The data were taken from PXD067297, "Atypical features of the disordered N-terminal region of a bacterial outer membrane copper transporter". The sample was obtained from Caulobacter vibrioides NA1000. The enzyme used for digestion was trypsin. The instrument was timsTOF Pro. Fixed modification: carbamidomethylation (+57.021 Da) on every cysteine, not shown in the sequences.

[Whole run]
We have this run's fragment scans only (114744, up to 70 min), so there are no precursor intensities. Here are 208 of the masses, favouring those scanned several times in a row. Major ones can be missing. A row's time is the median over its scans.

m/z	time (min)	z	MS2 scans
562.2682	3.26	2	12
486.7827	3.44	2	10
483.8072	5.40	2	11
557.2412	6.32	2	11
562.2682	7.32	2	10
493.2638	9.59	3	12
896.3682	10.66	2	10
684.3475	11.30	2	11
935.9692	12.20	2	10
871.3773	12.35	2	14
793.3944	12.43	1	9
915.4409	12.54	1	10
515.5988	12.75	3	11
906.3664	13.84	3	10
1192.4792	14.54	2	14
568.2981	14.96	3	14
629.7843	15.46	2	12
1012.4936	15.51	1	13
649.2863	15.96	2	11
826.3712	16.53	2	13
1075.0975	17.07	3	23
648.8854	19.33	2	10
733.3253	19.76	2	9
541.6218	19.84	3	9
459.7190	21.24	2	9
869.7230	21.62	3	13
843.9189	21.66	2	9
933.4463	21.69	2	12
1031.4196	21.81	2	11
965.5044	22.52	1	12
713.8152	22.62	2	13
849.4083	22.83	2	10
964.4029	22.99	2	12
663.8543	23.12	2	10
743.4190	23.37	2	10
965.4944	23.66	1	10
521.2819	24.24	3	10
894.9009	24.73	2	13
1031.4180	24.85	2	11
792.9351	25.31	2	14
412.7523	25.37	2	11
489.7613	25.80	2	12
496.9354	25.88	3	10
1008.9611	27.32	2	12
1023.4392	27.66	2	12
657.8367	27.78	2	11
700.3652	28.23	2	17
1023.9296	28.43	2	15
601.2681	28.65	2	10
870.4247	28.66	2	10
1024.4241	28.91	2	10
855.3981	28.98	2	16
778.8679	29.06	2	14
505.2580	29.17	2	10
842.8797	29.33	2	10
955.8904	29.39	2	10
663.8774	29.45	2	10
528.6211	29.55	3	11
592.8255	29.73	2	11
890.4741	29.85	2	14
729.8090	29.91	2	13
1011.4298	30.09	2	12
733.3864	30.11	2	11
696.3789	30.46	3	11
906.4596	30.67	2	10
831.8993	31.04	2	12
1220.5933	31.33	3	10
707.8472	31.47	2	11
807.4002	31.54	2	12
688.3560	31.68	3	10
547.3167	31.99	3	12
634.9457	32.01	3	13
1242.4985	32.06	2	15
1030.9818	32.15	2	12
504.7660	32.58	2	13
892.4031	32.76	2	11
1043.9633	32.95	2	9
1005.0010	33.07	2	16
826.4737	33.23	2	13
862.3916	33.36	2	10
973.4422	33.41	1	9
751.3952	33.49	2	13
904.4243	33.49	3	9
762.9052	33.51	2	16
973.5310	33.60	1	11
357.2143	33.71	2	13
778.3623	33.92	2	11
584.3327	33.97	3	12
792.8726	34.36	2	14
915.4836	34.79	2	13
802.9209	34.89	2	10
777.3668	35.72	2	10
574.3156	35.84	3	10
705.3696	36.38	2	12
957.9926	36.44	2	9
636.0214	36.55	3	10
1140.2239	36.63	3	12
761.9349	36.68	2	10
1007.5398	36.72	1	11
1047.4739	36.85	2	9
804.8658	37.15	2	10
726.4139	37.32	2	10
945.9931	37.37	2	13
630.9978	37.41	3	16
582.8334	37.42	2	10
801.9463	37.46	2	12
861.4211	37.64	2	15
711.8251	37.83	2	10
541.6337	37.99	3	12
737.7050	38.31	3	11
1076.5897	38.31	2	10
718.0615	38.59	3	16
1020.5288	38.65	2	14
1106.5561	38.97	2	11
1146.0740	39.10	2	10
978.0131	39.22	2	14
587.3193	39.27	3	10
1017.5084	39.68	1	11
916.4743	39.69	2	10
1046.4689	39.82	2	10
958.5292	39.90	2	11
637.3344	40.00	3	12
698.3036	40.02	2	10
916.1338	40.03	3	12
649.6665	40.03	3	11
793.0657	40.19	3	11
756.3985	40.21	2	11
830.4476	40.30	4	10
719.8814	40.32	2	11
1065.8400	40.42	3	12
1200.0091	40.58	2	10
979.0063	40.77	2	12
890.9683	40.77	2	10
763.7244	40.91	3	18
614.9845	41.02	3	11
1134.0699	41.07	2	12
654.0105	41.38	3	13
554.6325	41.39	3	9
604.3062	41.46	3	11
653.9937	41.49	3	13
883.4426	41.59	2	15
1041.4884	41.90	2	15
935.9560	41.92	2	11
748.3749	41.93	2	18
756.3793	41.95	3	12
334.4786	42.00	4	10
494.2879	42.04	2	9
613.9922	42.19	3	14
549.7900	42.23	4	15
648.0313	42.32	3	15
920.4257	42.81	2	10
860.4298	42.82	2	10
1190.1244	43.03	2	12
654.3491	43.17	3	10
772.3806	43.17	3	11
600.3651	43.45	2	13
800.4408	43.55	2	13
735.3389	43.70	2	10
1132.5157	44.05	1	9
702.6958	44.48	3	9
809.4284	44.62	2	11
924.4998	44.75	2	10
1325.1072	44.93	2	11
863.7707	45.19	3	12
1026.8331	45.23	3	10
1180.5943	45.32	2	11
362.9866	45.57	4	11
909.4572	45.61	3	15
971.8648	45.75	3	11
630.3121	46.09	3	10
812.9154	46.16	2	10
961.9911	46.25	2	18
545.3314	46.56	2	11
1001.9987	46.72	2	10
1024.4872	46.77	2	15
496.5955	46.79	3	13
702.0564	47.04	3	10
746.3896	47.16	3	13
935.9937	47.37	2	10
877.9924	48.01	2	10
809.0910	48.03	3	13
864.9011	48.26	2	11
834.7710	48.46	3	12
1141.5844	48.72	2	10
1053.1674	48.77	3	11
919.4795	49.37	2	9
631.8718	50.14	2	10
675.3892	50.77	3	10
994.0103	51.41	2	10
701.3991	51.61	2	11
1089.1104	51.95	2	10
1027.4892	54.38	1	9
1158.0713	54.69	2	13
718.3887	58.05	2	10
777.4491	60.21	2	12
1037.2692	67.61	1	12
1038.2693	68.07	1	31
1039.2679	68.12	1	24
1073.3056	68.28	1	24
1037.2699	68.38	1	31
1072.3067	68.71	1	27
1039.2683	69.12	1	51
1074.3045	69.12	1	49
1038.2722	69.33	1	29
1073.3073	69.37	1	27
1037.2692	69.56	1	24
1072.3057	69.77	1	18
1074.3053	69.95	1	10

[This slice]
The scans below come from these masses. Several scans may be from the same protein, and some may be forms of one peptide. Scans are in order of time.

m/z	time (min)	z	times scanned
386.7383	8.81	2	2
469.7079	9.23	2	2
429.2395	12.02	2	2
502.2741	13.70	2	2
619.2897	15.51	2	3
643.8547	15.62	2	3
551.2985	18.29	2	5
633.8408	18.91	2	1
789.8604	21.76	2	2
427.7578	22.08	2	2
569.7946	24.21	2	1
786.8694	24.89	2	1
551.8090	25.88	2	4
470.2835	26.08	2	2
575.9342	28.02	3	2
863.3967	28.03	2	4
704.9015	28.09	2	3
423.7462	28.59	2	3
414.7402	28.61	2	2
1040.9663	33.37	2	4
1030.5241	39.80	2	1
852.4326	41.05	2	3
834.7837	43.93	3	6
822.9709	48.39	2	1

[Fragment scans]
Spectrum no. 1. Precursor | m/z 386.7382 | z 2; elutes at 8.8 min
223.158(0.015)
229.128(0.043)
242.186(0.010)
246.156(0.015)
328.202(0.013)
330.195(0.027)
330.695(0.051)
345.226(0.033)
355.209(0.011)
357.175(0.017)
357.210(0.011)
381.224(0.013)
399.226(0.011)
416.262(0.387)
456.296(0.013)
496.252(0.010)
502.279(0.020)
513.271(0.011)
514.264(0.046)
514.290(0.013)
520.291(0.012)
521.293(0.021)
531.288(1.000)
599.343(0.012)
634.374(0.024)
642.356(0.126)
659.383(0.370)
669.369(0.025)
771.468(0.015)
Proposed peptides:
1. IKDAVAR (99%)
Explained peaks:
223.158(0.015) ?
229.128(0.043) y2-NH3
242.186(0.010) b2
246.156(0.015) y2
328.202(0.013) ?
330.195(0.027) y6++
330.695(0.051) ?
345.226(0.033) y3
355.209(0.011) ?
357.175(0.017) int DAVA
357.210(0.011) b3
381.224(0.013) ?
399.226(0.011) ?
416.262(0.387) y4
456.296(0.013) ?
496.252(0.010) ?
502.279(0.020) ?
513.271(0.011) ?
514.264(0.046) y5-NH3
514.290(0.013) ?
520.291(0.012) ?
521.293(0.021) ?
531.288(1.000) y5
599.343(0.012) ?
634.374(0.024) ?
642.356(0.126) y6-NH3
659.383(0.370) y6
669.369(0.025) ?
771.468(0.015) ?

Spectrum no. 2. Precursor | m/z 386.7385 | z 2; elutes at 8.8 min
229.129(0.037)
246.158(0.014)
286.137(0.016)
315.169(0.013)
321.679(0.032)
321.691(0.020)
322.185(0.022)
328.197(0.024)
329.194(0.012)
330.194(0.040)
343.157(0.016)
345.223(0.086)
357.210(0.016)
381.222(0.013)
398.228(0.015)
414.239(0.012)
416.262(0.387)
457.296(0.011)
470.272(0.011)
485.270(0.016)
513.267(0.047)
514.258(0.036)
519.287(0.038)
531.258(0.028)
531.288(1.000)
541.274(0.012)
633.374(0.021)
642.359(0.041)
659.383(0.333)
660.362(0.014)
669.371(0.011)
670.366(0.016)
The same precursor as scan 1 and at about the same time. The peaks in common include that scan's b3, y2, y3, y4, y5, y6 and y6++.
Proposed peptides:
1. IKDAVAR (99%)
Explained peaks:
229.129(0.037) y2-NH3
246.158(0.014) y2
286.137(0.016) int DAV
315.169(0.013) ?
321.679(0.032) y6-NH3++
321.691(0.020) ?
322.185(0.022) ?
328.197(0.024) y3-NH3
329.194(0.012) ?
330.194(0.040) y6++
343.157(0.016) ?
345.223(0.086) y3
357.210(0.016) b3
381.222(0.013) ?
398.228(0.015) ?
414.239(0.012) ?
416.262(0.387) y4
457.296(0.011) ?
470.272(0.011) ?
485.270(0.016) ?
513.267(0.047) ?
514.258(0.036) y5-NH3
519.287(0.038) ?
531.258(0.028) ?
531.288(1.000) y5
541.274(0.012) ?
633.374(0.021) ?
642.359(0.041) y6-NH3
659.383(0.333) y6
660.362(0.014) ?
669.371(0.011) ?
670.366(0.016) ?

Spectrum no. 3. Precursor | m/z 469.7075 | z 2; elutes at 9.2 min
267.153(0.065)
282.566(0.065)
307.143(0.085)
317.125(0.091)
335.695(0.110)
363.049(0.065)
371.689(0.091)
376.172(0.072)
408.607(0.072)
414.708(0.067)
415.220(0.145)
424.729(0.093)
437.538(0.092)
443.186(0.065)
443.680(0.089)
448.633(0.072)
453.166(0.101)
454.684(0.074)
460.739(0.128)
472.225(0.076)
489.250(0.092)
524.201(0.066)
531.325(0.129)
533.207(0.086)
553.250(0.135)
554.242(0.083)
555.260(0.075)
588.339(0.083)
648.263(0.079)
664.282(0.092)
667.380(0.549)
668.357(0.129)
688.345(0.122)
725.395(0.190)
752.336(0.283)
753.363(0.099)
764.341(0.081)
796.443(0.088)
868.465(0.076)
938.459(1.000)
Proposed peptides:
1. DAAQM(+15.99)VCK (90%)
Explained peaks:
267.153(0.065) ?
282.566(0.065) ?
307.143(0.085) y2
317.125(0.091) ?
335.695(0.110) ?
363.049(0.065) ?
371.689(0.091) ?
376.172(0.072) ?
408.607(0.072) ?
414.708(0.067) ?
415.220(0.145) ?
424.729(0.093) ?
437.538(0.092) ?
443.186(0.065) ?
443.680(0.089) ?
448.633(0.072) ?
453.166(0.101) ?
454.684(0.074) ?
460.739(0.128) ?
472.225(0.076) ?
489.250(0.092) y4-CH4SO
524.201(0.066) ?
531.325(0.129) ?
533.207(0.086) b5
553.250(0.135) y4
554.242(0.083) ?
555.260(0.075) ?
588.339(0.083) ?
648.263(0.079) ?
664.282(0.092) y5-NH3
667.380(0.549) ?
668.357(0.129) ?
688.345(0.122) y6-CH4SO
725.395(0.190) ?
752.336(0.283) y6
753.363(0.099) ?
764.341(0.081) ?
796.443(0.088) ?
868.465(0.076) ?
938.459(1.000) ?

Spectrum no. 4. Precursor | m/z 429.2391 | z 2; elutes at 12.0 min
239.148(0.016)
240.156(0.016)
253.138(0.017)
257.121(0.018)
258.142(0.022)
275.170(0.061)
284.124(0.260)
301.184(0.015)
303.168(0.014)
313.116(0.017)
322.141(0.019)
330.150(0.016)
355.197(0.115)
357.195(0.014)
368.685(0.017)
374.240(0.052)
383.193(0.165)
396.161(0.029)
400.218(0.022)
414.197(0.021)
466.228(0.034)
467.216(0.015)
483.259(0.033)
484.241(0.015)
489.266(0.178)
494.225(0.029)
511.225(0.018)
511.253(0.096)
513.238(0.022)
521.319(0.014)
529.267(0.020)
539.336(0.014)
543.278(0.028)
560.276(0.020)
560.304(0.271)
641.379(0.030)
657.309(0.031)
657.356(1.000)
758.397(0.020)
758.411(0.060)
Proposed peptides:
1. VTPADVQK (99%)
Explained peaks:
239.148(0.016) ?
240.156(0.016) ?
253.138(0.017) ?
257.121(0.018) ?
258.142(0.022) y2-NH3
275.170(0.061) y2
284.124(0.260) int PAD
301.184(0.015) ?
303.168(0.014) ?
313.116(0.017) ?
322.141(0.019) ?
330.150(0.016) ?
355.197(0.115) ?
357.195(0.014) ?
368.685(0.017) ?
374.240(0.052) y3
383.193(0.165) int PADV
396.161(0.029) ?
400.218(0.022) ?
414.197(0.021) int ADVQ
466.228(0.034) b5-H2O
467.216(0.015) ?
483.259(0.033) ?
484.241(0.015) b5
489.266(0.178) y4
494.225(0.029) ?
511.225(0.018) ?
511.253(0.096) int PADVQ
513.238(0.022) ?
521.319(0.014) ?
529.267(0.020) ?
539.336(0.014) ?
543.278(0.028) y5-NH3
560.276(0.020) ?
560.304(0.271) y5
641.379(0.030) ?
657.309(0.031) ?
657.356(1.000) y6
758.397(0.020) ?
758.411(0.060) y7

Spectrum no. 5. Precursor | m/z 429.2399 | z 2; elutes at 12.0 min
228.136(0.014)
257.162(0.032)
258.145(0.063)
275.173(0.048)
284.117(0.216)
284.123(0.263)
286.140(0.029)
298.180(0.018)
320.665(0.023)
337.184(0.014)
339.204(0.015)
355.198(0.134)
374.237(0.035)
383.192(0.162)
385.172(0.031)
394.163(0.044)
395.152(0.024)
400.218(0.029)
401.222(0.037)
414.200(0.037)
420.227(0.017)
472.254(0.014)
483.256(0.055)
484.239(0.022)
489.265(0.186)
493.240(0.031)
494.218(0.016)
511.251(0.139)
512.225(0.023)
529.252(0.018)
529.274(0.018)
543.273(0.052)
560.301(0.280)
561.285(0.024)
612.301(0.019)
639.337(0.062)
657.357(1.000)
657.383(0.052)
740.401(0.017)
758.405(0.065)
Same precursor as scan 4 and at about the same time. Recurring here: scan 4's b5, y2, y3, y4, y5, y6 and y7.
Proposed peptides:
1. VTPADVQK (99%)
Explained peaks:
228.136(0.014) int VQ
257.162(0.032) y2-H2O
258.145(0.063) y2-NH3
275.173(0.048) y2
284.117(0.216) ?
284.123(0.263) int PAD
286.140(0.029) int ADV
298.180(0.018) b3
320.665(0.023) y6-NH3++
337.184(0.014) ?
339.204(0.015) ?
355.198(0.134) ?
374.237(0.035) y3
383.192(0.162) int PADV
385.172(0.031) int TPAD
394.163(0.044) ?
395.152(0.024) ?
400.218(0.029) ?
401.222(0.037) ?
414.200(0.037) int ADVQ
420.227(0.017) parent-H2O++
472.254(0.014) ?
483.256(0.055) ?
484.239(0.022) b5
489.265(0.186) y4
493.240(0.031) ?
494.218(0.016) ?
511.251(0.139) int PADVQ
512.225(0.023) ?
529.252(0.018) ?
529.274(0.018) ?
543.273(0.052) y5-NH3
560.301(0.280) y5
561.285(0.024) ?
612.301(0.019) ?
639.337(0.062) y6-H2O
657.357(1.000) y6
657.383(0.052) ?
740.401(0.017) y7-H2O
758.405(0.065) y7

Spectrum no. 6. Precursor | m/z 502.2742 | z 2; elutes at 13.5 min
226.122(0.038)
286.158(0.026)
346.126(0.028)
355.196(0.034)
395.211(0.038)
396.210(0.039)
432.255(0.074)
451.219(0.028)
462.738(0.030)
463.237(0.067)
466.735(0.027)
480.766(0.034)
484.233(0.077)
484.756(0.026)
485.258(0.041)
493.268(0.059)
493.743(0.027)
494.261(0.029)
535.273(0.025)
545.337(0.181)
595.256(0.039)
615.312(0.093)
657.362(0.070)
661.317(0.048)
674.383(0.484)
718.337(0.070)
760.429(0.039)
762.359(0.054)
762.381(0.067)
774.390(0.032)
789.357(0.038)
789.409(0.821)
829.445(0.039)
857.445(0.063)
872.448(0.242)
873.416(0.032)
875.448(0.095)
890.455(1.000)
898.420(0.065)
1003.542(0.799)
Proposed peptides:
1. LTDELREK (99%)
Explained peaks:
226.122(0.038) ?
286.158(0.026) ?
346.126(0.028) int TDE
355.196(0.034) ?
395.211(0.038) y6++
396.210(0.039) ?
432.255(0.074) y3
451.219(0.028) ?
462.738(0.030) ?
463.237(0.067) ?
466.735(0.027) ?
480.766(0.034) ?
484.233(0.077) ?
484.756(0.026) ?
485.258(0.041) ?
493.268(0.059) parent-H2O++
493.743(0.027) ?
494.261(0.029) ?
535.273(0.025) ?
545.337(0.181) y4
595.256(0.039) ?
615.312(0.093) ?
657.362(0.070) y5-NH3
661.317(0.048) ?
674.383(0.484) y5
718.337(0.070) ?
760.429(0.039) ?
762.359(0.054) ?
762.381(0.067) ?
774.390(0.032) ?
789.357(0.038) ?
789.409(0.821) y6
829.445(0.039) a7
857.445(0.063) b7
872.448(0.242) y7-H2O
873.416(0.032) ?
875.448(0.095) ?
890.455(1.000) y7
898.420(0.065) ?
1003.542(0.799) parent

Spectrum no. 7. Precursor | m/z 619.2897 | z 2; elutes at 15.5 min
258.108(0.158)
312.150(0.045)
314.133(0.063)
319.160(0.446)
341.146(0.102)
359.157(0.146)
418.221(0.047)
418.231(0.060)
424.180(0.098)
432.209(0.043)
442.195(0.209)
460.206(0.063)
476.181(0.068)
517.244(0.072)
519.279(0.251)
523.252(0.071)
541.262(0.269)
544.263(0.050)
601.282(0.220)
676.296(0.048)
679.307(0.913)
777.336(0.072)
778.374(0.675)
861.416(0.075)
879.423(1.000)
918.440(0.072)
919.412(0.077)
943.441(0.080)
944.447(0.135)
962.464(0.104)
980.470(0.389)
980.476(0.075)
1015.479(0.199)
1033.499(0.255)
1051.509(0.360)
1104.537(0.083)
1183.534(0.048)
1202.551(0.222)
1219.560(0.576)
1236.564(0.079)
Proposed peptides:
1. DAATTVCTVN(+0.98)GK (95%)
Explained peaks:
258.108(0.158) b3
312.150(0.045) ?
314.133(0.063) ?
319.160(0.446) y3
341.146(0.102) b4-H2O
359.157(0.146) b4
418.221(0.047) ?
418.231(0.060) y4
424.180(0.098) ?
432.209(0.043) a5
442.195(0.209) b5-H2O
460.206(0.063) b5
476.181(0.068) int CTVN(+0.98)
517.244(0.072) ?
519.279(0.251) y5
523.252(0.071) ?
541.262(0.269) b6-H2O
544.263(0.050) ?
601.282(0.220) ?
676.296(0.048) ?
679.307(0.913) y6
777.336(0.072) ?
778.374(0.675) y7
861.416(0.075) y8-H2O
879.423(1.000) y8
918.440(0.072) ?
919.412(0.077) b9
943.441(0.080) ?
944.447(0.135) ?
962.464(0.104) y9-H2O
980.470(0.389) y9
980.476(0.075) ?
1015.479(0.199) ?
1033.499(0.255) y10-H2O
1051.509(0.360) y10
1104.537(0.083) y11-H2O
1183.534(0.048) ?
1202.551(0.222) ?
1219.560(0.576) ?
1236.564(0.079) ?

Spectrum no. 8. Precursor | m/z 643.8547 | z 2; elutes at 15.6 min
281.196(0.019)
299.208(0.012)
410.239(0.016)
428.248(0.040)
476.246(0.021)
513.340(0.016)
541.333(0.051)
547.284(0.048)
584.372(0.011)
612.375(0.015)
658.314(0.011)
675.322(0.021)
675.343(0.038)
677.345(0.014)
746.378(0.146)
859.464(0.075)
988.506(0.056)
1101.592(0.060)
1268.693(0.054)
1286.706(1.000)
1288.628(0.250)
Proposed peptides:
1. GKLEIAQAGSGGAK (99%)
Explained peaks:
281.196(0.019) b3-H2O
299.208(0.012) b3
410.239(0.016) b4-H2O
428.248(0.040) b4
476.246(0.021) y6
513.340(0.016) a5
541.333(0.051) b5
547.284(0.048) y7
584.372(0.011) ?
612.375(0.015) b6
658.314(0.011) y8-NH3
675.322(0.021) ?
675.343(0.038) y8
677.345(0.014) ?
746.378(0.146) y9
859.464(0.075) y10
988.506(0.056) y11
1101.592(0.060) y12
1268.693(0.054) ?
1286.706(1.000) parent
1288.628(0.250) ?

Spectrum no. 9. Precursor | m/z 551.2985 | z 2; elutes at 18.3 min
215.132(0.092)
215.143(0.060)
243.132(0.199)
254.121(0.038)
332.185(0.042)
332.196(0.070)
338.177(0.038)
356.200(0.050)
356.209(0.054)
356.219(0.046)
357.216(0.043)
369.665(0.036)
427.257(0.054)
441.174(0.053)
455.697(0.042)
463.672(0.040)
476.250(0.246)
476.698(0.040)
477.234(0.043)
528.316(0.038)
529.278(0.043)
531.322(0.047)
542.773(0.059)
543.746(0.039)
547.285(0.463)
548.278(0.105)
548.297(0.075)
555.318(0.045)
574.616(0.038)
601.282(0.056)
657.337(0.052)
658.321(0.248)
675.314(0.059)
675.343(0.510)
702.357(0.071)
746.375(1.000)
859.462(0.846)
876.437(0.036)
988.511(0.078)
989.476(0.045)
Against scan 8, the neutral mass is about 185.11 Da lighter. The peaks in common include that scan's y6, y7, y8, y9, y10 and y11. Moved by the same mass: that scan's b4 to 243.132 (b2 here), b5 to 356.219 (b3 here), b6 to 427.257 (b4 here).
Proposed peptides:
1. LEIAQAGSGGAK (99%)
Explained peaks:
215.132(0.092) ?
215.143(0.060) a2
243.132(0.199) b2
254.121(0.038) ?
332.185(0.042) ?
332.196(0.070) y4
338.177(0.038) y8++
356.200(0.050) ?
356.209(0.054) ?
356.219(0.046) b3
357.216(0.043) ?
369.665(0.036) ?
427.257(0.054) b4
441.174(0.053) ?
455.697(0.042) ?
463.672(0.040) ?
476.250(0.246) y6
476.698(0.040) ?
477.234(0.043) ?
528.316(0.038) ?
529.278(0.043) y7-H2O
531.322(0.047) ?
542.773(0.059) ?
543.746(0.039) ?
547.285(0.463) y7
548.278(0.105) ?
548.297(0.075) ?
555.318(0.045) b5
574.616(0.038) ?
601.282(0.056) ?
657.337(0.052) y8-H2O
658.321(0.248) y8-NH3
675.314(0.059) ?
675.343(0.510) y8
702.357(0.071) ?
746.375(1.000) y9
859.462(0.846) y10
876.437(0.036) ?
988.511(0.078) y11
989.476(0.045) ?

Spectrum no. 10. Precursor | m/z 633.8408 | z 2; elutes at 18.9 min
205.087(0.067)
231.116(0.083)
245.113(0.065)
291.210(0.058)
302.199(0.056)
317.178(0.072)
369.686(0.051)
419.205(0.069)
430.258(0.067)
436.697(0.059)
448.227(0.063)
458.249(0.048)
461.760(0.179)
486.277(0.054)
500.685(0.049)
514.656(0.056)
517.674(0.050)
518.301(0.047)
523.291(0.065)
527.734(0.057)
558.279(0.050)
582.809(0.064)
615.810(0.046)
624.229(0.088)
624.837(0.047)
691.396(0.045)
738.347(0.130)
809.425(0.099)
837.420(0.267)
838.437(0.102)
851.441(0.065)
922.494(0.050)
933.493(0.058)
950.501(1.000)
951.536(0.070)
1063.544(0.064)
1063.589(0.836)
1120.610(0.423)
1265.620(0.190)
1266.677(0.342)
Proposed peptides:
1. KHVGGSGDVIIGQ (90%)
Explained peaks:
205.087(0.067) ?
231.116(0.083) ?
245.113(0.065) ?
291.210(0.058) ?
302.199(0.056) ?
317.178(0.072) y3
369.686(0.051) b8++
419.205(0.069) ?
430.258(0.067) y4
436.697(0.059) ?
448.227(0.063) ?
458.249(0.048) ?
461.760(0.179) ?
486.277(0.054) ?
500.685(0.049) ?
514.656(0.056) ?
517.674(0.050) ?
518.301(0.047) ?
523.291(0.065) b11-H2O++
527.734(0.057) ?
558.279(0.050) ?
582.809(0.064) ?
615.810(0.046) ?
624.229(0.088) ?
624.837(0.047) parent-H2O++
691.396(0.045) ?
738.347(0.130) b8
809.425(0.099) a9
837.420(0.267) b9
838.437(0.102) ?
851.441(0.065) ?
922.494(0.050) ?
933.493(0.058) b10-NH3
950.501(1.000) b10
951.536(0.070) ?
1063.544(0.064) ?
1063.589(0.836) b11
1120.610(0.423) b12
1265.620(0.190) ?
1266.677(0.342) parent

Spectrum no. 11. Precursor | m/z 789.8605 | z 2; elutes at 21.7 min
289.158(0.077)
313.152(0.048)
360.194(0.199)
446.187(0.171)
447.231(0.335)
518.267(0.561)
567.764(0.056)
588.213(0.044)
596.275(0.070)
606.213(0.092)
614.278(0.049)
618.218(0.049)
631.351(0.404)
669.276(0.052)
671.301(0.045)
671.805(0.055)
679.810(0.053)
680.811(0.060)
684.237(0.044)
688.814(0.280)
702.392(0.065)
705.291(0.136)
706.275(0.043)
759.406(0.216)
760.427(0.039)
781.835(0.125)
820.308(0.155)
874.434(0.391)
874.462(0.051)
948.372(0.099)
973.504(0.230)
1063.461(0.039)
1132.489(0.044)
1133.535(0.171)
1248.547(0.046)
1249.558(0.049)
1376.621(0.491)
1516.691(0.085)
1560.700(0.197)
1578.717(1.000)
Proposed peptides:
1. TTQDCVDGAIASANR (99%)
Explained peaks:
289.158(0.077) y2
313.152(0.048) b3-H2O
360.194(0.199) y3
446.187(0.171) b4
447.231(0.335) y4
518.267(0.561) y5
567.764(0.056) ?
588.213(0.044) b5-H2O
596.275(0.070) ?
606.213(0.092) b5
614.278(0.049) ?
618.218(0.049) ?
631.351(0.404) y6
669.276(0.052) ?
671.301(0.045) ?
671.805(0.055) ?
679.810(0.053) y13-H2O++
680.811(0.060) ?
684.237(0.044) ?
688.814(0.280) y13++
702.392(0.065) y7
705.291(0.136) b6
706.275(0.043) ?
759.406(0.216) y8
760.427(0.039) ?
781.835(0.125) ?
820.308(0.155) b7
874.434(0.391) y9
874.462(0.051) ?
948.372(0.099) b9
973.504(0.230) y10
1063.461(0.039) ?
1132.489(0.044) b11
1133.535(0.171) y11
1248.547(0.046) y12
1249.558(0.049) y12 M+1
1376.621(0.491) y13
1516.691(0.085) ?
1560.700(0.197) ?
1578.717(1.000) parent

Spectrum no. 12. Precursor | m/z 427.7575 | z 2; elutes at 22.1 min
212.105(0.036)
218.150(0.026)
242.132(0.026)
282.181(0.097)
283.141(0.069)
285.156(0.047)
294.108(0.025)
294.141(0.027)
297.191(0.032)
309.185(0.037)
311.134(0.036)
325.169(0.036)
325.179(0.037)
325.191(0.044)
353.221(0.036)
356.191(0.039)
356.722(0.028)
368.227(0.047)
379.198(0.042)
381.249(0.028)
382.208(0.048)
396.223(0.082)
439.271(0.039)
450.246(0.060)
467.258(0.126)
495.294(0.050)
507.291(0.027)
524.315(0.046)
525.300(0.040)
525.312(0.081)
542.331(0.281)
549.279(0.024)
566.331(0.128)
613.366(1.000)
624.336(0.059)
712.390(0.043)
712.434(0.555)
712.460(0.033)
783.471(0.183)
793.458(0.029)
Proposed peptides:
1. AAVANPLAK (99%)
Explained peaks:
212.105(0.036) int NP
218.150(0.026) y2
242.132(0.026) ?
282.181(0.097) int PLA
283.141(0.069) int ANP
285.156(0.047) int VAN
294.108(0.025) ?
294.141(0.027) ?
297.191(0.032) ?
309.185(0.037) ?
311.134(0.036) ?
325.169(0.036) ?
325.179(0.037) ?
325.191(0.044) ?
353.221(0.036) ?
356.191(0.039) int AVAN
356.722(0.028) y7++
368.227(0.047) ?
379.198(0.042) ?
381.249(0.028) ?
382.208(0.048) int VANP
396.223(0.082) int ANPL
439.271(0.039) ?
450.246(0.060) ?
467.258(0.126) ?
495.294(0.050) ?
507.291(0.027) ?
524.315(0.046) ?
525.300(0.040) y5-NH3
525.312(0.081) ?
542.331(0.281) y5
549.279(0.024) ?
566.331(0.128) ?
613.366(1.000) y6
624.336(0.059) ?
712.390(0.043) ?
712.434(0.555) y7
712.460(0.033) ?
783.471(0.183) y8
793.458(0.029) ?

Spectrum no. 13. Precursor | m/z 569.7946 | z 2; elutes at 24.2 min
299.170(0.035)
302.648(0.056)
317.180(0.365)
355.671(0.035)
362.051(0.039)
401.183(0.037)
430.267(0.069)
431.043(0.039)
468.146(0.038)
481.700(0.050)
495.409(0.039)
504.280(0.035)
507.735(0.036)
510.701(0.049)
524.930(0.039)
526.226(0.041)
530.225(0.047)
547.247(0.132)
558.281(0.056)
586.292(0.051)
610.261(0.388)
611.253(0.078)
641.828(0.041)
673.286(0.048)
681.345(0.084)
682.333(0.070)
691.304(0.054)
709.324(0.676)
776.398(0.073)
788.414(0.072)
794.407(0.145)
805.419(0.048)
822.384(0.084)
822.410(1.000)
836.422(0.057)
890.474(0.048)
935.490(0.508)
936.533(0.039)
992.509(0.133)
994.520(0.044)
Against scan 10, this peptide measures about 128.09 Da lighter. Shared peaks include that scan's y3 and y4. Shifted by that mass: scan 10's b8 to 610.261 (b7 here), b9 to 709.324 (b8 here), b10 to 822.410 (b9 here), b11 to 935.490 (b10 here), b12 to 992.509 (b11 here).
Proposed peptides:
1. HVGGSGDVIIGQ (99%)
Explained peaks:
299.170(0.035) y3-H2O
302.648(0.056) ?
317.180(0.365) y3
355.671(0.035) ?
362.051(0.039) ?
401.183(0.037) ?
430.267(0.069) y4
431.043(0.039) ?
468.146(0.038) ?
481.700(0.050) ?
495.409(0.039) ?
504.280(0.035) ?
507.735(0.036) ?
510.701(0.049) ?
524.930(0.039) ?
526.226(0.041) ?
530.225(0.047) ?
547.247(0.132) ?
558.281(0.056) ?
586.292(0.051) ?
610.261(0.388) b7
611.253(0.078) ?
641.828(0.041) ?
673.286(0.048) ?
681.345(0.084) ?
682.333(0.070) ?
691.304(0.054) b8-H2O
709.324(0.676) b8
776.398(0.073) ?
788.414(0.072) y8
794.407(0.145) ?
805.419(0.048) ?
822.384(0.084) ?
822.410(1.000) b9
836.422(0.057) ?
890.474(0.048) ?
935.490(0.508) b10
936.533(0.039) ?
992.509(0.133) b11
994.520(0.044) ?

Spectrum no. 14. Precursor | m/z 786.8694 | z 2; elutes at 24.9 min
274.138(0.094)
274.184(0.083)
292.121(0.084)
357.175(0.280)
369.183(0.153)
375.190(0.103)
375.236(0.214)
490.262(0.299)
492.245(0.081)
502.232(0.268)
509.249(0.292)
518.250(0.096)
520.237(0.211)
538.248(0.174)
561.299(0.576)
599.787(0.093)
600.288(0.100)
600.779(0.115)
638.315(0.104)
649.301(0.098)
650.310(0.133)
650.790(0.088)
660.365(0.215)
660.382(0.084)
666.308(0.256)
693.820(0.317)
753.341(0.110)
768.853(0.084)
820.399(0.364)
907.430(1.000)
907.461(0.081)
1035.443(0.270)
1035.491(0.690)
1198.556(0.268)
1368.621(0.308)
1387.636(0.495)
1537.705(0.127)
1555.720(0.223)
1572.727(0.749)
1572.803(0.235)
Proposed peptides:
1. SVSTYQSCVADTVR (99%)
Explained peaks:
274.138(0.094) b3
274.184(0.083) y2
292.121(0.084) ?
357.175(0.280) b4-H2O
369.183(0.153) ?
375.190(0.103) b4
375.236(0.214) y3
490.262(0.299) y4
492.245(0.081) ?
502.232(0.268) ?
509.249(0.292) y9-H2O++
518.250(0.096) y9++
520.237(0.211) b5-H2O
538.248(0.174) b5
561.299(0.576) y5
599.787(0.093) y10++
600.288(0.100) y10++ M+1
600.779(0.115) ?
638.315(0.104) a6
649.301(0.098) ?
650.310(0.133) y11++
650.790(0.088) ?
660.365(0.215) y6
660.382(0.084) ?
666.308(0.256) b6
693.820(0.317) y12++
753.341(0.110) b7
768.853(0.084) ?
820.399(0.364) y7
907.430(1.000) y8
907.461(0.081) ?
1035.443(0.270) ?
1035.491(0.690) y9
1198.556(0.268) y10
1368.621(0.308) y12-H2O
1387.636(0.495) ?
1537.705(0.127) ?
1555.720(0.223) ?
1572.727(0.749) parent
1572.803(0.235) ?

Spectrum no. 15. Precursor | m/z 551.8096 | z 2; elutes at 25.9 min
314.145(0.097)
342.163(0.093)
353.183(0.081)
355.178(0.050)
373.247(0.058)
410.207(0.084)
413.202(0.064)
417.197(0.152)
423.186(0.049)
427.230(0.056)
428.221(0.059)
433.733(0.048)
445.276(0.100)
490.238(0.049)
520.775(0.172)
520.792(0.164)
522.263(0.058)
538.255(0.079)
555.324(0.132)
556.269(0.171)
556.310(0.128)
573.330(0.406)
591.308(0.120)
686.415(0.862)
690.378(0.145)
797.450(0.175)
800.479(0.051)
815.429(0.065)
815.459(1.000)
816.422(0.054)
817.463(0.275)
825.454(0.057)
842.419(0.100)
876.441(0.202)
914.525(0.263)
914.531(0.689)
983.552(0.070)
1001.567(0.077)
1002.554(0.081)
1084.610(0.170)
Proposed peptides:
1. TSVEIQNAIK (99%)
Explained peaks:
314.145(0.097) int QNA
342.163(0.093) ?
353.183(0.081) ?
355.178(0.050) ?
373.247(0.058) ?
410.207(0.084) ?
413.202(0.064) ?
417.197(0.152) b4
423.186(0.049) ?
427.230(0.056) int IQNA
428.221(0.059) ?
433.733(0.048) ?
445.276(0.100) y4
490.238(0.049) ?
520.775(0.172) ?
520.792(0.164) ?
522.263(0.058) ?
538.255(0.079) ?
555.324(0.132) ?
556.269(0.171) ?
556.310(0.128) y5-NH3
573.330(0.406) y5
591.308(0.120) ?
686.415(0.862) y6
690.378(0.145) ?
797.450(0.175) y7-H2O
800.479(0.051) ?
815.429(0.065) ?
815.459(1.000) y7
816.422(0.054) ?
817.463(0.275) ?
825.454(0.057) ?
842.419(0.100) ?
876.441(0.202) ?
914.525(0.263) ?
914.531(0.689) y8
983.552(0.070) y9-H2O
1001.567(0.077) y9
1002.554(0.081) ?
1084.610(0.170) ?

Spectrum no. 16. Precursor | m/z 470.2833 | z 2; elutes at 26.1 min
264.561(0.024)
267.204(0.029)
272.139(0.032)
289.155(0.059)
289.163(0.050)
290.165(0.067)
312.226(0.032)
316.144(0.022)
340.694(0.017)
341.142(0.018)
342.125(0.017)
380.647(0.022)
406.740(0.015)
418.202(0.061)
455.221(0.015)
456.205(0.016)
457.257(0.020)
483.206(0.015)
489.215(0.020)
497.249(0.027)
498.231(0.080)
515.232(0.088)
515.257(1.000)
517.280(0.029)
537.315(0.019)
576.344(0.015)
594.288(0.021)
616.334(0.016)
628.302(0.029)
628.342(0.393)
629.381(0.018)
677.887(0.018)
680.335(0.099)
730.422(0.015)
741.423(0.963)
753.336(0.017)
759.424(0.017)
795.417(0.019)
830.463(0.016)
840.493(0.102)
Proposed peptides:
1. VVIIPENR (99%)
Explained peaks:
264.561(0.024) ?
267.204(0.029) ?
272.139(0.032) y2-NH3
289.155(0.059) ?
289.163(0.050) y2
290.165(0.067) ?
312.226(0.032) b3
316.144(0.022) ?
340.694(0.017) ?
341.142(0.018) ?
342.125(0.017) ?
380.647(0.022) ?
406.740(0.015) ?
418.202(0.061) y3
455.221(0.015) ?
456.205(0.016) ?
457.257(0.020) ?
483.206(0.015) ?
489.215(0.020) ?
497.249(0.027) y4-H2O
498.231(0.080) y4-NH3
515.232(0.088) ?
515.257(1.000) y4
517.280(0.029) ?
537.315(0.019) ?
576.344(0.015) ?
594.288(0.021) ?
616.334(0.016) ?
628.302(0.029) ?
628.342(0.393) y5
629.381(0.018) ?
677.887(0.018) ?
680.335(0.099) ?
730.422(0.015) ?
741.423(0.963) y6
753.336(0.017) ?
759.424(0.017) ?
795.417(0.019) ?
830.463(0.016) ?
840.493(0.102) y7

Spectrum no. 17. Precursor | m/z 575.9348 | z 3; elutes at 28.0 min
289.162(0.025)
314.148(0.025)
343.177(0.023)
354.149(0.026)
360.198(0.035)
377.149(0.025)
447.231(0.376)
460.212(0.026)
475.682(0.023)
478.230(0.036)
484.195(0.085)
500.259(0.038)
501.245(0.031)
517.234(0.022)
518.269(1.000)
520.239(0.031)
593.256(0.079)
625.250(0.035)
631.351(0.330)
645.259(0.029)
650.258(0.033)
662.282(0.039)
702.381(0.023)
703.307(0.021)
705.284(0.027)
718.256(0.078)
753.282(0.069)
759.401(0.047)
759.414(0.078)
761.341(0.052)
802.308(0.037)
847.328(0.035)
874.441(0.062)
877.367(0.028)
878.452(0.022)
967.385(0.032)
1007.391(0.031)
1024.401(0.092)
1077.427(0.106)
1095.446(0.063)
Against scan 11, the neutral mass is about 147.08 Da heavier. Recurring here: scan 11's y2, y3, y4, y5, y6, y7, y8 and y9. Moved by the same mass: that scan's b4 to 593.256 (b5 here), b5 to 753.282 (b6 here), b7 to 967.385 (b8 here), b9 to 1095.446 (b10 here).
Proposed peptides:
1. FTTQDCVDGAIASANR (99%)
Explained peaks:
289.162(0.025) y2
314.148(0.025) ?
343.177(0.023) y3-NH3
354.149(0.026) ?
360.198(0.035) y3
377.149(0.025) ?
447.231(0.376) y4
460.212(0.026) b4-H2O
475.682(0.023) ?
478.230(0.036) b4
484.195(0.085) ?
500.259(0.038) y5-H2O
501.245(0.031) y5-NH3
517.234(0.022) ?
518.269(1.000) y5
520.239(0.031) ?
593.256(0.079) b5
625.250(0.035) ?
631.351(0.330) y6
645.259(0.029) ?
650.258(0.033) ?
662.282(0.039) ?
702.381(0.023) y7
703.307(0.021) ?
705.284(0.027) ?
718.256(0.078) ?
753.282(0.069) b6
759.401(0.047) ?
759.414(0.078) y8
761.341(0.052) ?
802.308(0.037) ?
847.328(0.035) ?
874.441(0.062) y9
877.367(0.028) ?
878.452(0.022) ?
967.385(0.032) b8
1007.391(0.031) b9-NH3
1024.401(0.092) b9
1077.427(0.106) b10-H2O
1095.446(0.063) b10

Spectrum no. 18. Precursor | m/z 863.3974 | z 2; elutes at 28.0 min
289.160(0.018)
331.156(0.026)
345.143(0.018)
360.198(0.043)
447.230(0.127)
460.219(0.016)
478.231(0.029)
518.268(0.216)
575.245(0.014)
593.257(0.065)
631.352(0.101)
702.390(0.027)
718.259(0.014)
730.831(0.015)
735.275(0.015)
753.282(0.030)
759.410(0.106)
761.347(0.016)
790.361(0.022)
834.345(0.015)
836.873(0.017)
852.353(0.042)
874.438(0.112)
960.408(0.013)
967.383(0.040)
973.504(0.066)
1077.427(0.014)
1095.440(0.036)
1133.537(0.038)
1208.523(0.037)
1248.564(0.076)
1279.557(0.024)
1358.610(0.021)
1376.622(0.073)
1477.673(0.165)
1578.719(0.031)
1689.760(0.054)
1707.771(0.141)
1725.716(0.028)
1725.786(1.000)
Same neutral mass as scan 17, at another charge and at about the same time. The peaks in common include that scan's y2, y3, y4, y5, y6, y7, y8 and y9.
Proposed peptides:
1. FTTQDCVDGAIASANR (99%)
Explained peaks:
289.160(0.018) y2
331.156(0.026) ?
345.143(0.018) int TQD
360.198(0.043) y3
447.230(0.127) y4
460.219(0.016) b4-H2O
478.231(0.029) b4
518.268(0.216) y5
575.245(0.014) b5-H2O
593.257(0.065) b5
631.352(0.101) y6
702.390(0.027) y7
718.259(0.014) ?
730.831(0.015) y14-NH3++
735.275(0.015) b6-H2O
753.282(0.030) b6
759.410(0.106) y8
761.347(0.016) ?
790.361(0.022) ?
834.345(0.015) b7-H2O
836.873(0.017) ?
852.353(0.042) b7
874.438(0.112) y9
960.408(0.013) ?
967.383(0.040) b8
973.504(0.066) y10
1077.427(0.014) b10-H2O
1095.440(0.036) b10
1133.537(0.038) y11
1208.523(0.037) b11
1248.564(0.076) y12
1279.557(0.024) b12
1358.610(0.021) y13-H2O
1376.622(0.073) y13
1477.673(0.165) y14
1578.719(0.031) y15
1689.760(0.054) ?
1707.771(0.141) ?
1725.716(0.028) ?
1725.786(1.000) parent

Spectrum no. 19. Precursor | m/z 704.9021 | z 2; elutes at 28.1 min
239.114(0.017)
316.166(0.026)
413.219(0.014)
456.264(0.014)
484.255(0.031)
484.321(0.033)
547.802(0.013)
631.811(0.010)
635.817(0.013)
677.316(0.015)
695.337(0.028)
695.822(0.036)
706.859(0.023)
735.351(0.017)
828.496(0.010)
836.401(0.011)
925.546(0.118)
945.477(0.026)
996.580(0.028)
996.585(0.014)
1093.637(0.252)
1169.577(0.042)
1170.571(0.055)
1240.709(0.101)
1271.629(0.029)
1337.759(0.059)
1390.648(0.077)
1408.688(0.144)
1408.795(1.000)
Proposed peptides:
1. APFPAPSKEPVIR (99%)
Explained peaks:
239.114(0.017) ?
316.166(0.026) b3
413.219(0.014) b4
456.264(0.014) a5
484.255(0.031) b5
484.321(0.033) y4
547.802(0.013) ?
631.811(0.010) ?
635.817(0.013) ?
677.316(0.015) ?
695.337(0.028) ?
695.822(0.036) ?
706.859(0.023) ?
735.351(0.017) ?
828.496(0.010) y7
836.401(0.011) ?
925.546(0.118) y8
945.477(0.026) ?
996.580(0.028) ?
996.585(0.014) y9
1093.637(0.252) y10
1169.577(0.042) ?
1170.571(0.055) ?
1240.709(0.101) y11
1271.629(0.029) ?
1337.759(0.059) y12
1390.648(0.077) ?
1408.688(0.144) ?
1408.795(1.000) parent

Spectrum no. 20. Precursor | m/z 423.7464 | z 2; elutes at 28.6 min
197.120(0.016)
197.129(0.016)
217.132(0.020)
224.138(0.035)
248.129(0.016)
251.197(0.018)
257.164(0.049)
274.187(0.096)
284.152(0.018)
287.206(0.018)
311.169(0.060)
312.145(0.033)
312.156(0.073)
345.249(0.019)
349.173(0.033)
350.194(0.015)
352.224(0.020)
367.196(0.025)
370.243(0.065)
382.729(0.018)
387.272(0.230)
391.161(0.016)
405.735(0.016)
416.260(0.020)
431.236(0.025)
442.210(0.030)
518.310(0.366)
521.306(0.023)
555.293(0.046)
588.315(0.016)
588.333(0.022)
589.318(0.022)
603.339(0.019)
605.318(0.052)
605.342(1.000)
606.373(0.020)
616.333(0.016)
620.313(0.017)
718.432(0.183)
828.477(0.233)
Proposed peptides:
1. QLSMIVR (99%)
Explained peaks:
197.120(0.016) ?
197.129(0.016) ?
217.132(0.020) ?
224.138(0.035) b2-H2O
248.129(0.016) ?
251.197(0.018) ?
257.164(0.049) y2-NH3
274.187(0.096) y2
284.152(0.018) ?
287.206(0.018) ?
311.169(0.060) b3-H2O
312.145(0.033) ?
312.156(0.073) b3-NH3
345.249(0.019) ?
349.173(0.033) ?
350.194(0.015) ?
352.224(0.020) ?
367.196(0.025) ?
370.243(0.065) y3-NH3
382.729(0.018) ?
387.272(0.230) y3
391.161(0.016) ?
405.735(0.016) ?
416.260(0.020) ?
431.236(0.025) ?
442.210(0.030) b4-H2O
518.310(0.366) y4
521.306(0.023) ?
555.293(0.046) b5-H2O
588.315(0.016) y5-NH3
588.333(0.022) ?
589.318(0.022) ?
603.339(0.019) ?
605.318(0.052) ?
605.342(1.000) y5
606.373(0.020) ?
616.333(0.016) ?
620.313(0.017) ?
718.432(0.183) y6
828.477(0.233) ?

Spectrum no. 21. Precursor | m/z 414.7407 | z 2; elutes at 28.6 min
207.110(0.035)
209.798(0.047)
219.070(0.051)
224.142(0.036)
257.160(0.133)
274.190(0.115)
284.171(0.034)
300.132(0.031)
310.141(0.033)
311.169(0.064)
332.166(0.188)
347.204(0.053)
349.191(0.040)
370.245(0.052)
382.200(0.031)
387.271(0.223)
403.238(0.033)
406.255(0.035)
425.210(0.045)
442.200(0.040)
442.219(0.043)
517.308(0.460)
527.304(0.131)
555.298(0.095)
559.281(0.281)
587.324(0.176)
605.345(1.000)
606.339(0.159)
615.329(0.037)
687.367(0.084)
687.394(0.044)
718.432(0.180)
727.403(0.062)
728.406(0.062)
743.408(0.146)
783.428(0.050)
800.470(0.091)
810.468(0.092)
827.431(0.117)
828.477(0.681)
Proposed peptides: none found

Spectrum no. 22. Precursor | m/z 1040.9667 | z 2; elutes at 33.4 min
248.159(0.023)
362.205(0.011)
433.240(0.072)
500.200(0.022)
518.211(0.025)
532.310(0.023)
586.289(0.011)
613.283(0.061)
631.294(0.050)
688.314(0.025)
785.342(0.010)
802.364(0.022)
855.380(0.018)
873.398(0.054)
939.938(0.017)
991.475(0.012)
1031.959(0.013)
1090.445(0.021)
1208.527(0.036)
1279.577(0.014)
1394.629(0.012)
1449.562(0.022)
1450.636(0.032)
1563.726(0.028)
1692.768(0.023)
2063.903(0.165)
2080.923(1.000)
Proposed peptides:
1. SDSVELGNAGCGDWTVANTK (99%)
Explained peaks:
248.159(0.023) y2
362.205(0.011) y3
433.240(0.072) y4
500.200(0.022) b5-H2O
518.211(0.025) b5
532.310(0.023) y5
586.289(0.011) ?
613.283(0.061) b6-H2O
631.294(0.050) b6
688.314(0.025) b7
785.342(0.010) b8-NH3
802.364(0.022) b8
855.380(0.018) b9-H2O
873.398(0.054) b9
939.938(0.017) y18++
991.475(0.012) y9
1031.959(0.013) parent-H2O++
1090.445(0.021) b11
1208.527(0.036) y11
1279.577(0.014) y12
1394.629(0.012) ?
1449.562(0.022) ?
1450.636(0.032) y14
1563.726(0.028) y15
1692.768(0.023) y16
2063.903(0.165) ?
2080.923(1.000) parent

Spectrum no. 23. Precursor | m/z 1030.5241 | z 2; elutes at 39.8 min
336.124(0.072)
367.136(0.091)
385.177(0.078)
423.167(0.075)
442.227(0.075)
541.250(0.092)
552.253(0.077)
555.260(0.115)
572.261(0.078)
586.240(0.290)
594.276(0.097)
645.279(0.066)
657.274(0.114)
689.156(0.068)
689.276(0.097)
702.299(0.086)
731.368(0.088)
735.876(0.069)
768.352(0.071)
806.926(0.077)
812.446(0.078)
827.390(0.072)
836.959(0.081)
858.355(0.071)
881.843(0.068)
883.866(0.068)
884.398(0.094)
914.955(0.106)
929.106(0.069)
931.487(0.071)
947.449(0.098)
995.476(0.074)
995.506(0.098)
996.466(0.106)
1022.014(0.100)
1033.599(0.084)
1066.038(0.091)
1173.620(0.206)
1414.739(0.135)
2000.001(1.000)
Proposed peptides: no peptide assigned

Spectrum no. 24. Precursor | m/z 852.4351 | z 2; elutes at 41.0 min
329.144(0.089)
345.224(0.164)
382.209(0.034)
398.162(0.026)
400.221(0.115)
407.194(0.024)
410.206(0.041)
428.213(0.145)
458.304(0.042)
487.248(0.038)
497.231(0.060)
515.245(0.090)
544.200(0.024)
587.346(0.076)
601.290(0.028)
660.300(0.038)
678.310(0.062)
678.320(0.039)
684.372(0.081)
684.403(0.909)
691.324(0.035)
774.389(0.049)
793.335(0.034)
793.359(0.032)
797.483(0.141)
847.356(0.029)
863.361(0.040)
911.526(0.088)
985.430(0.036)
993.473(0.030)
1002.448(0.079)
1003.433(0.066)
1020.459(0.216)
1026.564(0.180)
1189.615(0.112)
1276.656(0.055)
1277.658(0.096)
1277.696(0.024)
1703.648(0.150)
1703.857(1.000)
Proposed peptides:
1. GVGDVSYDNIPEIAVR (99%)
Explained peaks:
329.144(0.089) b4
345.224(0.164) y3
382.209(0.034) ?
398.162(0.026) ?
400.221(0.115) a5
407.194(0.024) ?
410.206(0.041) b5-H2O
428.213(0.145) b5
458.304(0.042) y4
487.248(0.038) a6
497.231(0.060) b6-H2O
515.245(0.090) b6
544.200(0.024) ?
587.346(0.076) y5
601.290(0.028) ?
660.300(0.038) b7-H2O
678.310(0.062) b7
678.320(0.039) ?
684.372(0.081) ?
684.403(0.909) y6
691.324(0.035) ?
774.389(0.049) y14++
793.335(0.034) b8
793.359(0.032) ?
797.483(0.141) y7
847.356(0.029) ?
863.361(0.040) ?
911.526(0.088) y8
985.430(0.036) ?
993.473(0.030) ?
1002.448(0.079) b10-H2O
1003.433(0.066) b10-NH3
1020.459(0.216) b10
1026.564(0.180) y9
1189.615(0.112) y10
1276.656(0.055) y11
1277.658(0.096) ?
1277.696(0.024) ?
1703.648(0.150) ?
1703.857(1.000) parent

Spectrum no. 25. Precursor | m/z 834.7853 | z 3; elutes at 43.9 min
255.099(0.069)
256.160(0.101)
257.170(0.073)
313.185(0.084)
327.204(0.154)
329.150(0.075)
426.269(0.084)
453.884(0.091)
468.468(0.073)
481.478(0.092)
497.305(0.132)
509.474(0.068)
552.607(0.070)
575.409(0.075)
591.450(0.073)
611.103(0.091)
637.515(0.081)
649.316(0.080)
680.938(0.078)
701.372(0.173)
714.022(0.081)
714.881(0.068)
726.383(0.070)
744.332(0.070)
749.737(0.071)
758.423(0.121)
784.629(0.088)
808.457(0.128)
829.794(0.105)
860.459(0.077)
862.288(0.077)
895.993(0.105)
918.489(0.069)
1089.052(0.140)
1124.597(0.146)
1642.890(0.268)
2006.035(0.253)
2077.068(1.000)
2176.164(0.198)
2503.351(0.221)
Proposed peptides:
1. AIAAVADTFGALPARPGDPPLPGAEK (60%)
Explained peaks:
255.099(0.069) ?
256.160(0.101) ?
257.170(0.073) ?
313.185(0.084) int AAVA
327.204(0.154) b4
329.150(0.075) ?
426.269(0.084) b5
453.884(0.091) ?
468.468(0.073) ?
481.478(0.092) ?
497.305(0.132) b6
509.474(0.068) ?
552.607(0.070) ?
575.409(0.075) ?
591.450(0.073) ?
611.103(0.091) ?
637.515(0.081) ?
649.316(0.080) ?
680.938(0.078) ?
701.372(0.173) y14++
714.022(0.081) ?
714.881(0.068) ?
726.383(0.070) ?
744.332(0.070) ?
749.737(0.071) ?
758.423(0.121) ?
784.629(0.088) ?
808.457(0.128) y8
829.794(0.105) ?
860.459(0.077) b9
862.288(0.077) ?
895.993(0.105) ?
918.489(0.069) ?
1089.052(0.140) ?
1124.597(0.146) ?
1642.890(0.268) y17
2006.035(0.253) y20
2077.068(1.000) y21
2176.164(0.198) y22
2503.351(0.221) ?

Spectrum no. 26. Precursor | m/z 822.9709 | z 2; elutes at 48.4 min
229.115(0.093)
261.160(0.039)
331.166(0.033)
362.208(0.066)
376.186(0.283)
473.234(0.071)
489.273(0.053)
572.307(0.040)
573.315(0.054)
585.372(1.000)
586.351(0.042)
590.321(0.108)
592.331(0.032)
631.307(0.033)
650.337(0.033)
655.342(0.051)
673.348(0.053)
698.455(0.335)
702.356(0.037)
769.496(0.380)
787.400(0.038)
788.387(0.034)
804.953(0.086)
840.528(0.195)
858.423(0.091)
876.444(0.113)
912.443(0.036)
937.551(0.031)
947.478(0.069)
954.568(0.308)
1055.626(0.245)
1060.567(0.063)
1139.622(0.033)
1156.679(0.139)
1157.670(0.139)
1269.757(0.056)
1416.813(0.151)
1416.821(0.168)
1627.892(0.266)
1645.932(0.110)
Proposed peptides:
1. VEFLTTNAALPLTVR (99%)
Explained peaks:
229.115(0.093) b2
261.160(0.039) int FL
331.166(0.033) ?
362.208(0.066) int FLT
376.186(0.283) b3
473.234(0.071) ?
489.273(0.053) b4
572.307(0.040) b5-H2O
573.315(0.054) ?
585.372(1.000) y5
586.351(0.042) ?
590.321(0.108) b5
592.331(0.032) ?
631.307(0.033) ?
650.337(0.033) ?
655.342(0.051) ?
673.348(0.053) b6-H2O
698.455(0.335) y6
702.356(0.037) ?
769.496(0.380) y7
787.400(0.038) b7-H2O
788.387(0.034) b7-NH3
804.953(0.086) ?
840.528(0.195) y8
858.423(0.091) b8-H2O
876.444(0.113) b8
912.443(0.036) ?
937.551(0.031) y9-NH3
947.478(0.069) b9
954.568(0.308) y9
1055.626(0.245) y10
1060.567(0.063) b10
1139.622(0.033) b11-H2O
1156.679(0.139) y11
1157.670(0.139) ?
1269.757(0.056) y12
1416.813(0.151) ?
1416.821(0.168) y13
1627.892(0.266) ?
1645.932(0.110) ?

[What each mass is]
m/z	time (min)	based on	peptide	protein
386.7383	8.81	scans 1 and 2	IKDAVAR	Putative auto-transporter adhesin head GIN domain-containing protein (A0A0H3C707)
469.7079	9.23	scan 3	DAAQM(+15.99)VCK	UrcA family protein (A0A0H3IA78)
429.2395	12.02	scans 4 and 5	VTPADVQK	Peptidase, M16 family (A0A0H3CCX1)
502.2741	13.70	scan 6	LTDELREK	Peptidase, M16 family (A0A0H3CCX1)
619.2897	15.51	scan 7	DAATTVCTVN(+0.98)GK	UrcA family protein (A0A0H3IA78)
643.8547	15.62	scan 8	GKLEIAQAGSGGAK	Putative auto-transporter adhesin head GIN domain-containing protein (A0A0H3C707)
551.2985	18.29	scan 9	LEIAQAGSGGAK	Putative auto-transporter adhesin head GIN domain-containing protein (A0A0H3C707)
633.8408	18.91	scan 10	KHVGGSGDVIIGQ	Putative auto-transporter adhesin head GIN domain-containing protein (A0A0H3C707)
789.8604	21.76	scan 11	TTQDCVDGAIASANR	UrcA family protein (A0A0H3IA78)
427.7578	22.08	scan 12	AAVANPLAK	Peptidase, M16 family (A0A0H3CCX1)
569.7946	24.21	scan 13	HVGGSGDVIIGQ	Putative auto-transporter adhesin head GIN domain-containing protein (A0A0H3C707)
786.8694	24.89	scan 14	SVSTYQSCVADTVR	UrcA family protein (A0A0H3IA78)
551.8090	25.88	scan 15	TSVEIQNAIK	UrcA family protein (A0A0H3IA78)
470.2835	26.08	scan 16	VVIIPENR	Putative auto-transporter adhesin head GIN domain-containing protein (A0A0H3C707)
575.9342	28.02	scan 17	FTTQDCVDGAIASANR	UrcA family protein (A0A0H3IA78)
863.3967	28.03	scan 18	FTTQDCVDGAIASANR	UrcA family protein (A0A0H3IA78)
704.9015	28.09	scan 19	APFPAPSKEPVIR	Peptidase, M16 family (A0A0H3CCX1)
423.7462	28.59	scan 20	QLSMIVR	UrcA family protein (A0A0H3IA78)
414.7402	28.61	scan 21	unassigned	-
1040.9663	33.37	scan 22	SDSVELGNAGCGDWTVANTK	Putative auto-transporter adhesin head GIN domain-containing protein (A0A0H3C707)
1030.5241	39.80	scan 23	unassigned	-
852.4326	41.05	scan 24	GVGDVSYDNIPEIAVR	Putative auto-transporter adhesin head GIN domain-containing protein (A0A0H3C707)
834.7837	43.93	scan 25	AIAAVADTFGALPARPGDPPLPGAEK (uncertain)	Peptidase, M16 family (A0A0H3CCX1), if the peptide is right
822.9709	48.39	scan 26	VEFLTTNAALPLTVR	Putative auto-transporter adhesin head GIN domain-containing protein (A0A0H3C707)

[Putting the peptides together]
- Scans 1, 2, 8, 9, 10, 13, 16, 22, 24 and 26: 9 peptides of Putative auto-transporter adhesin head GIN domain-containing protein (CCNA_01303, A0A0H3C707). These scans cover residues 28-42, 47-61, 94-109, 129-162 and 267-279 of its 279 residues.
- Scans 3, 7, 11, 14, 15, 17, 18 and 20: 7 peptides of UrcA family protein (CCNA_03896, A0A0H3IA78). These scans cover residues 37-81, 115-122 and 128-141 of its 155 residues.
- Scans 4, 5, 6, 12 and 19: 4 peptides of Peptidase, M16 family (CCNA_02721, A0A0H3CCX1). These scans cover residues 728-736, 778-790, 831-838 and 944-951 of its 976 residues. Scan 25 may belong here too.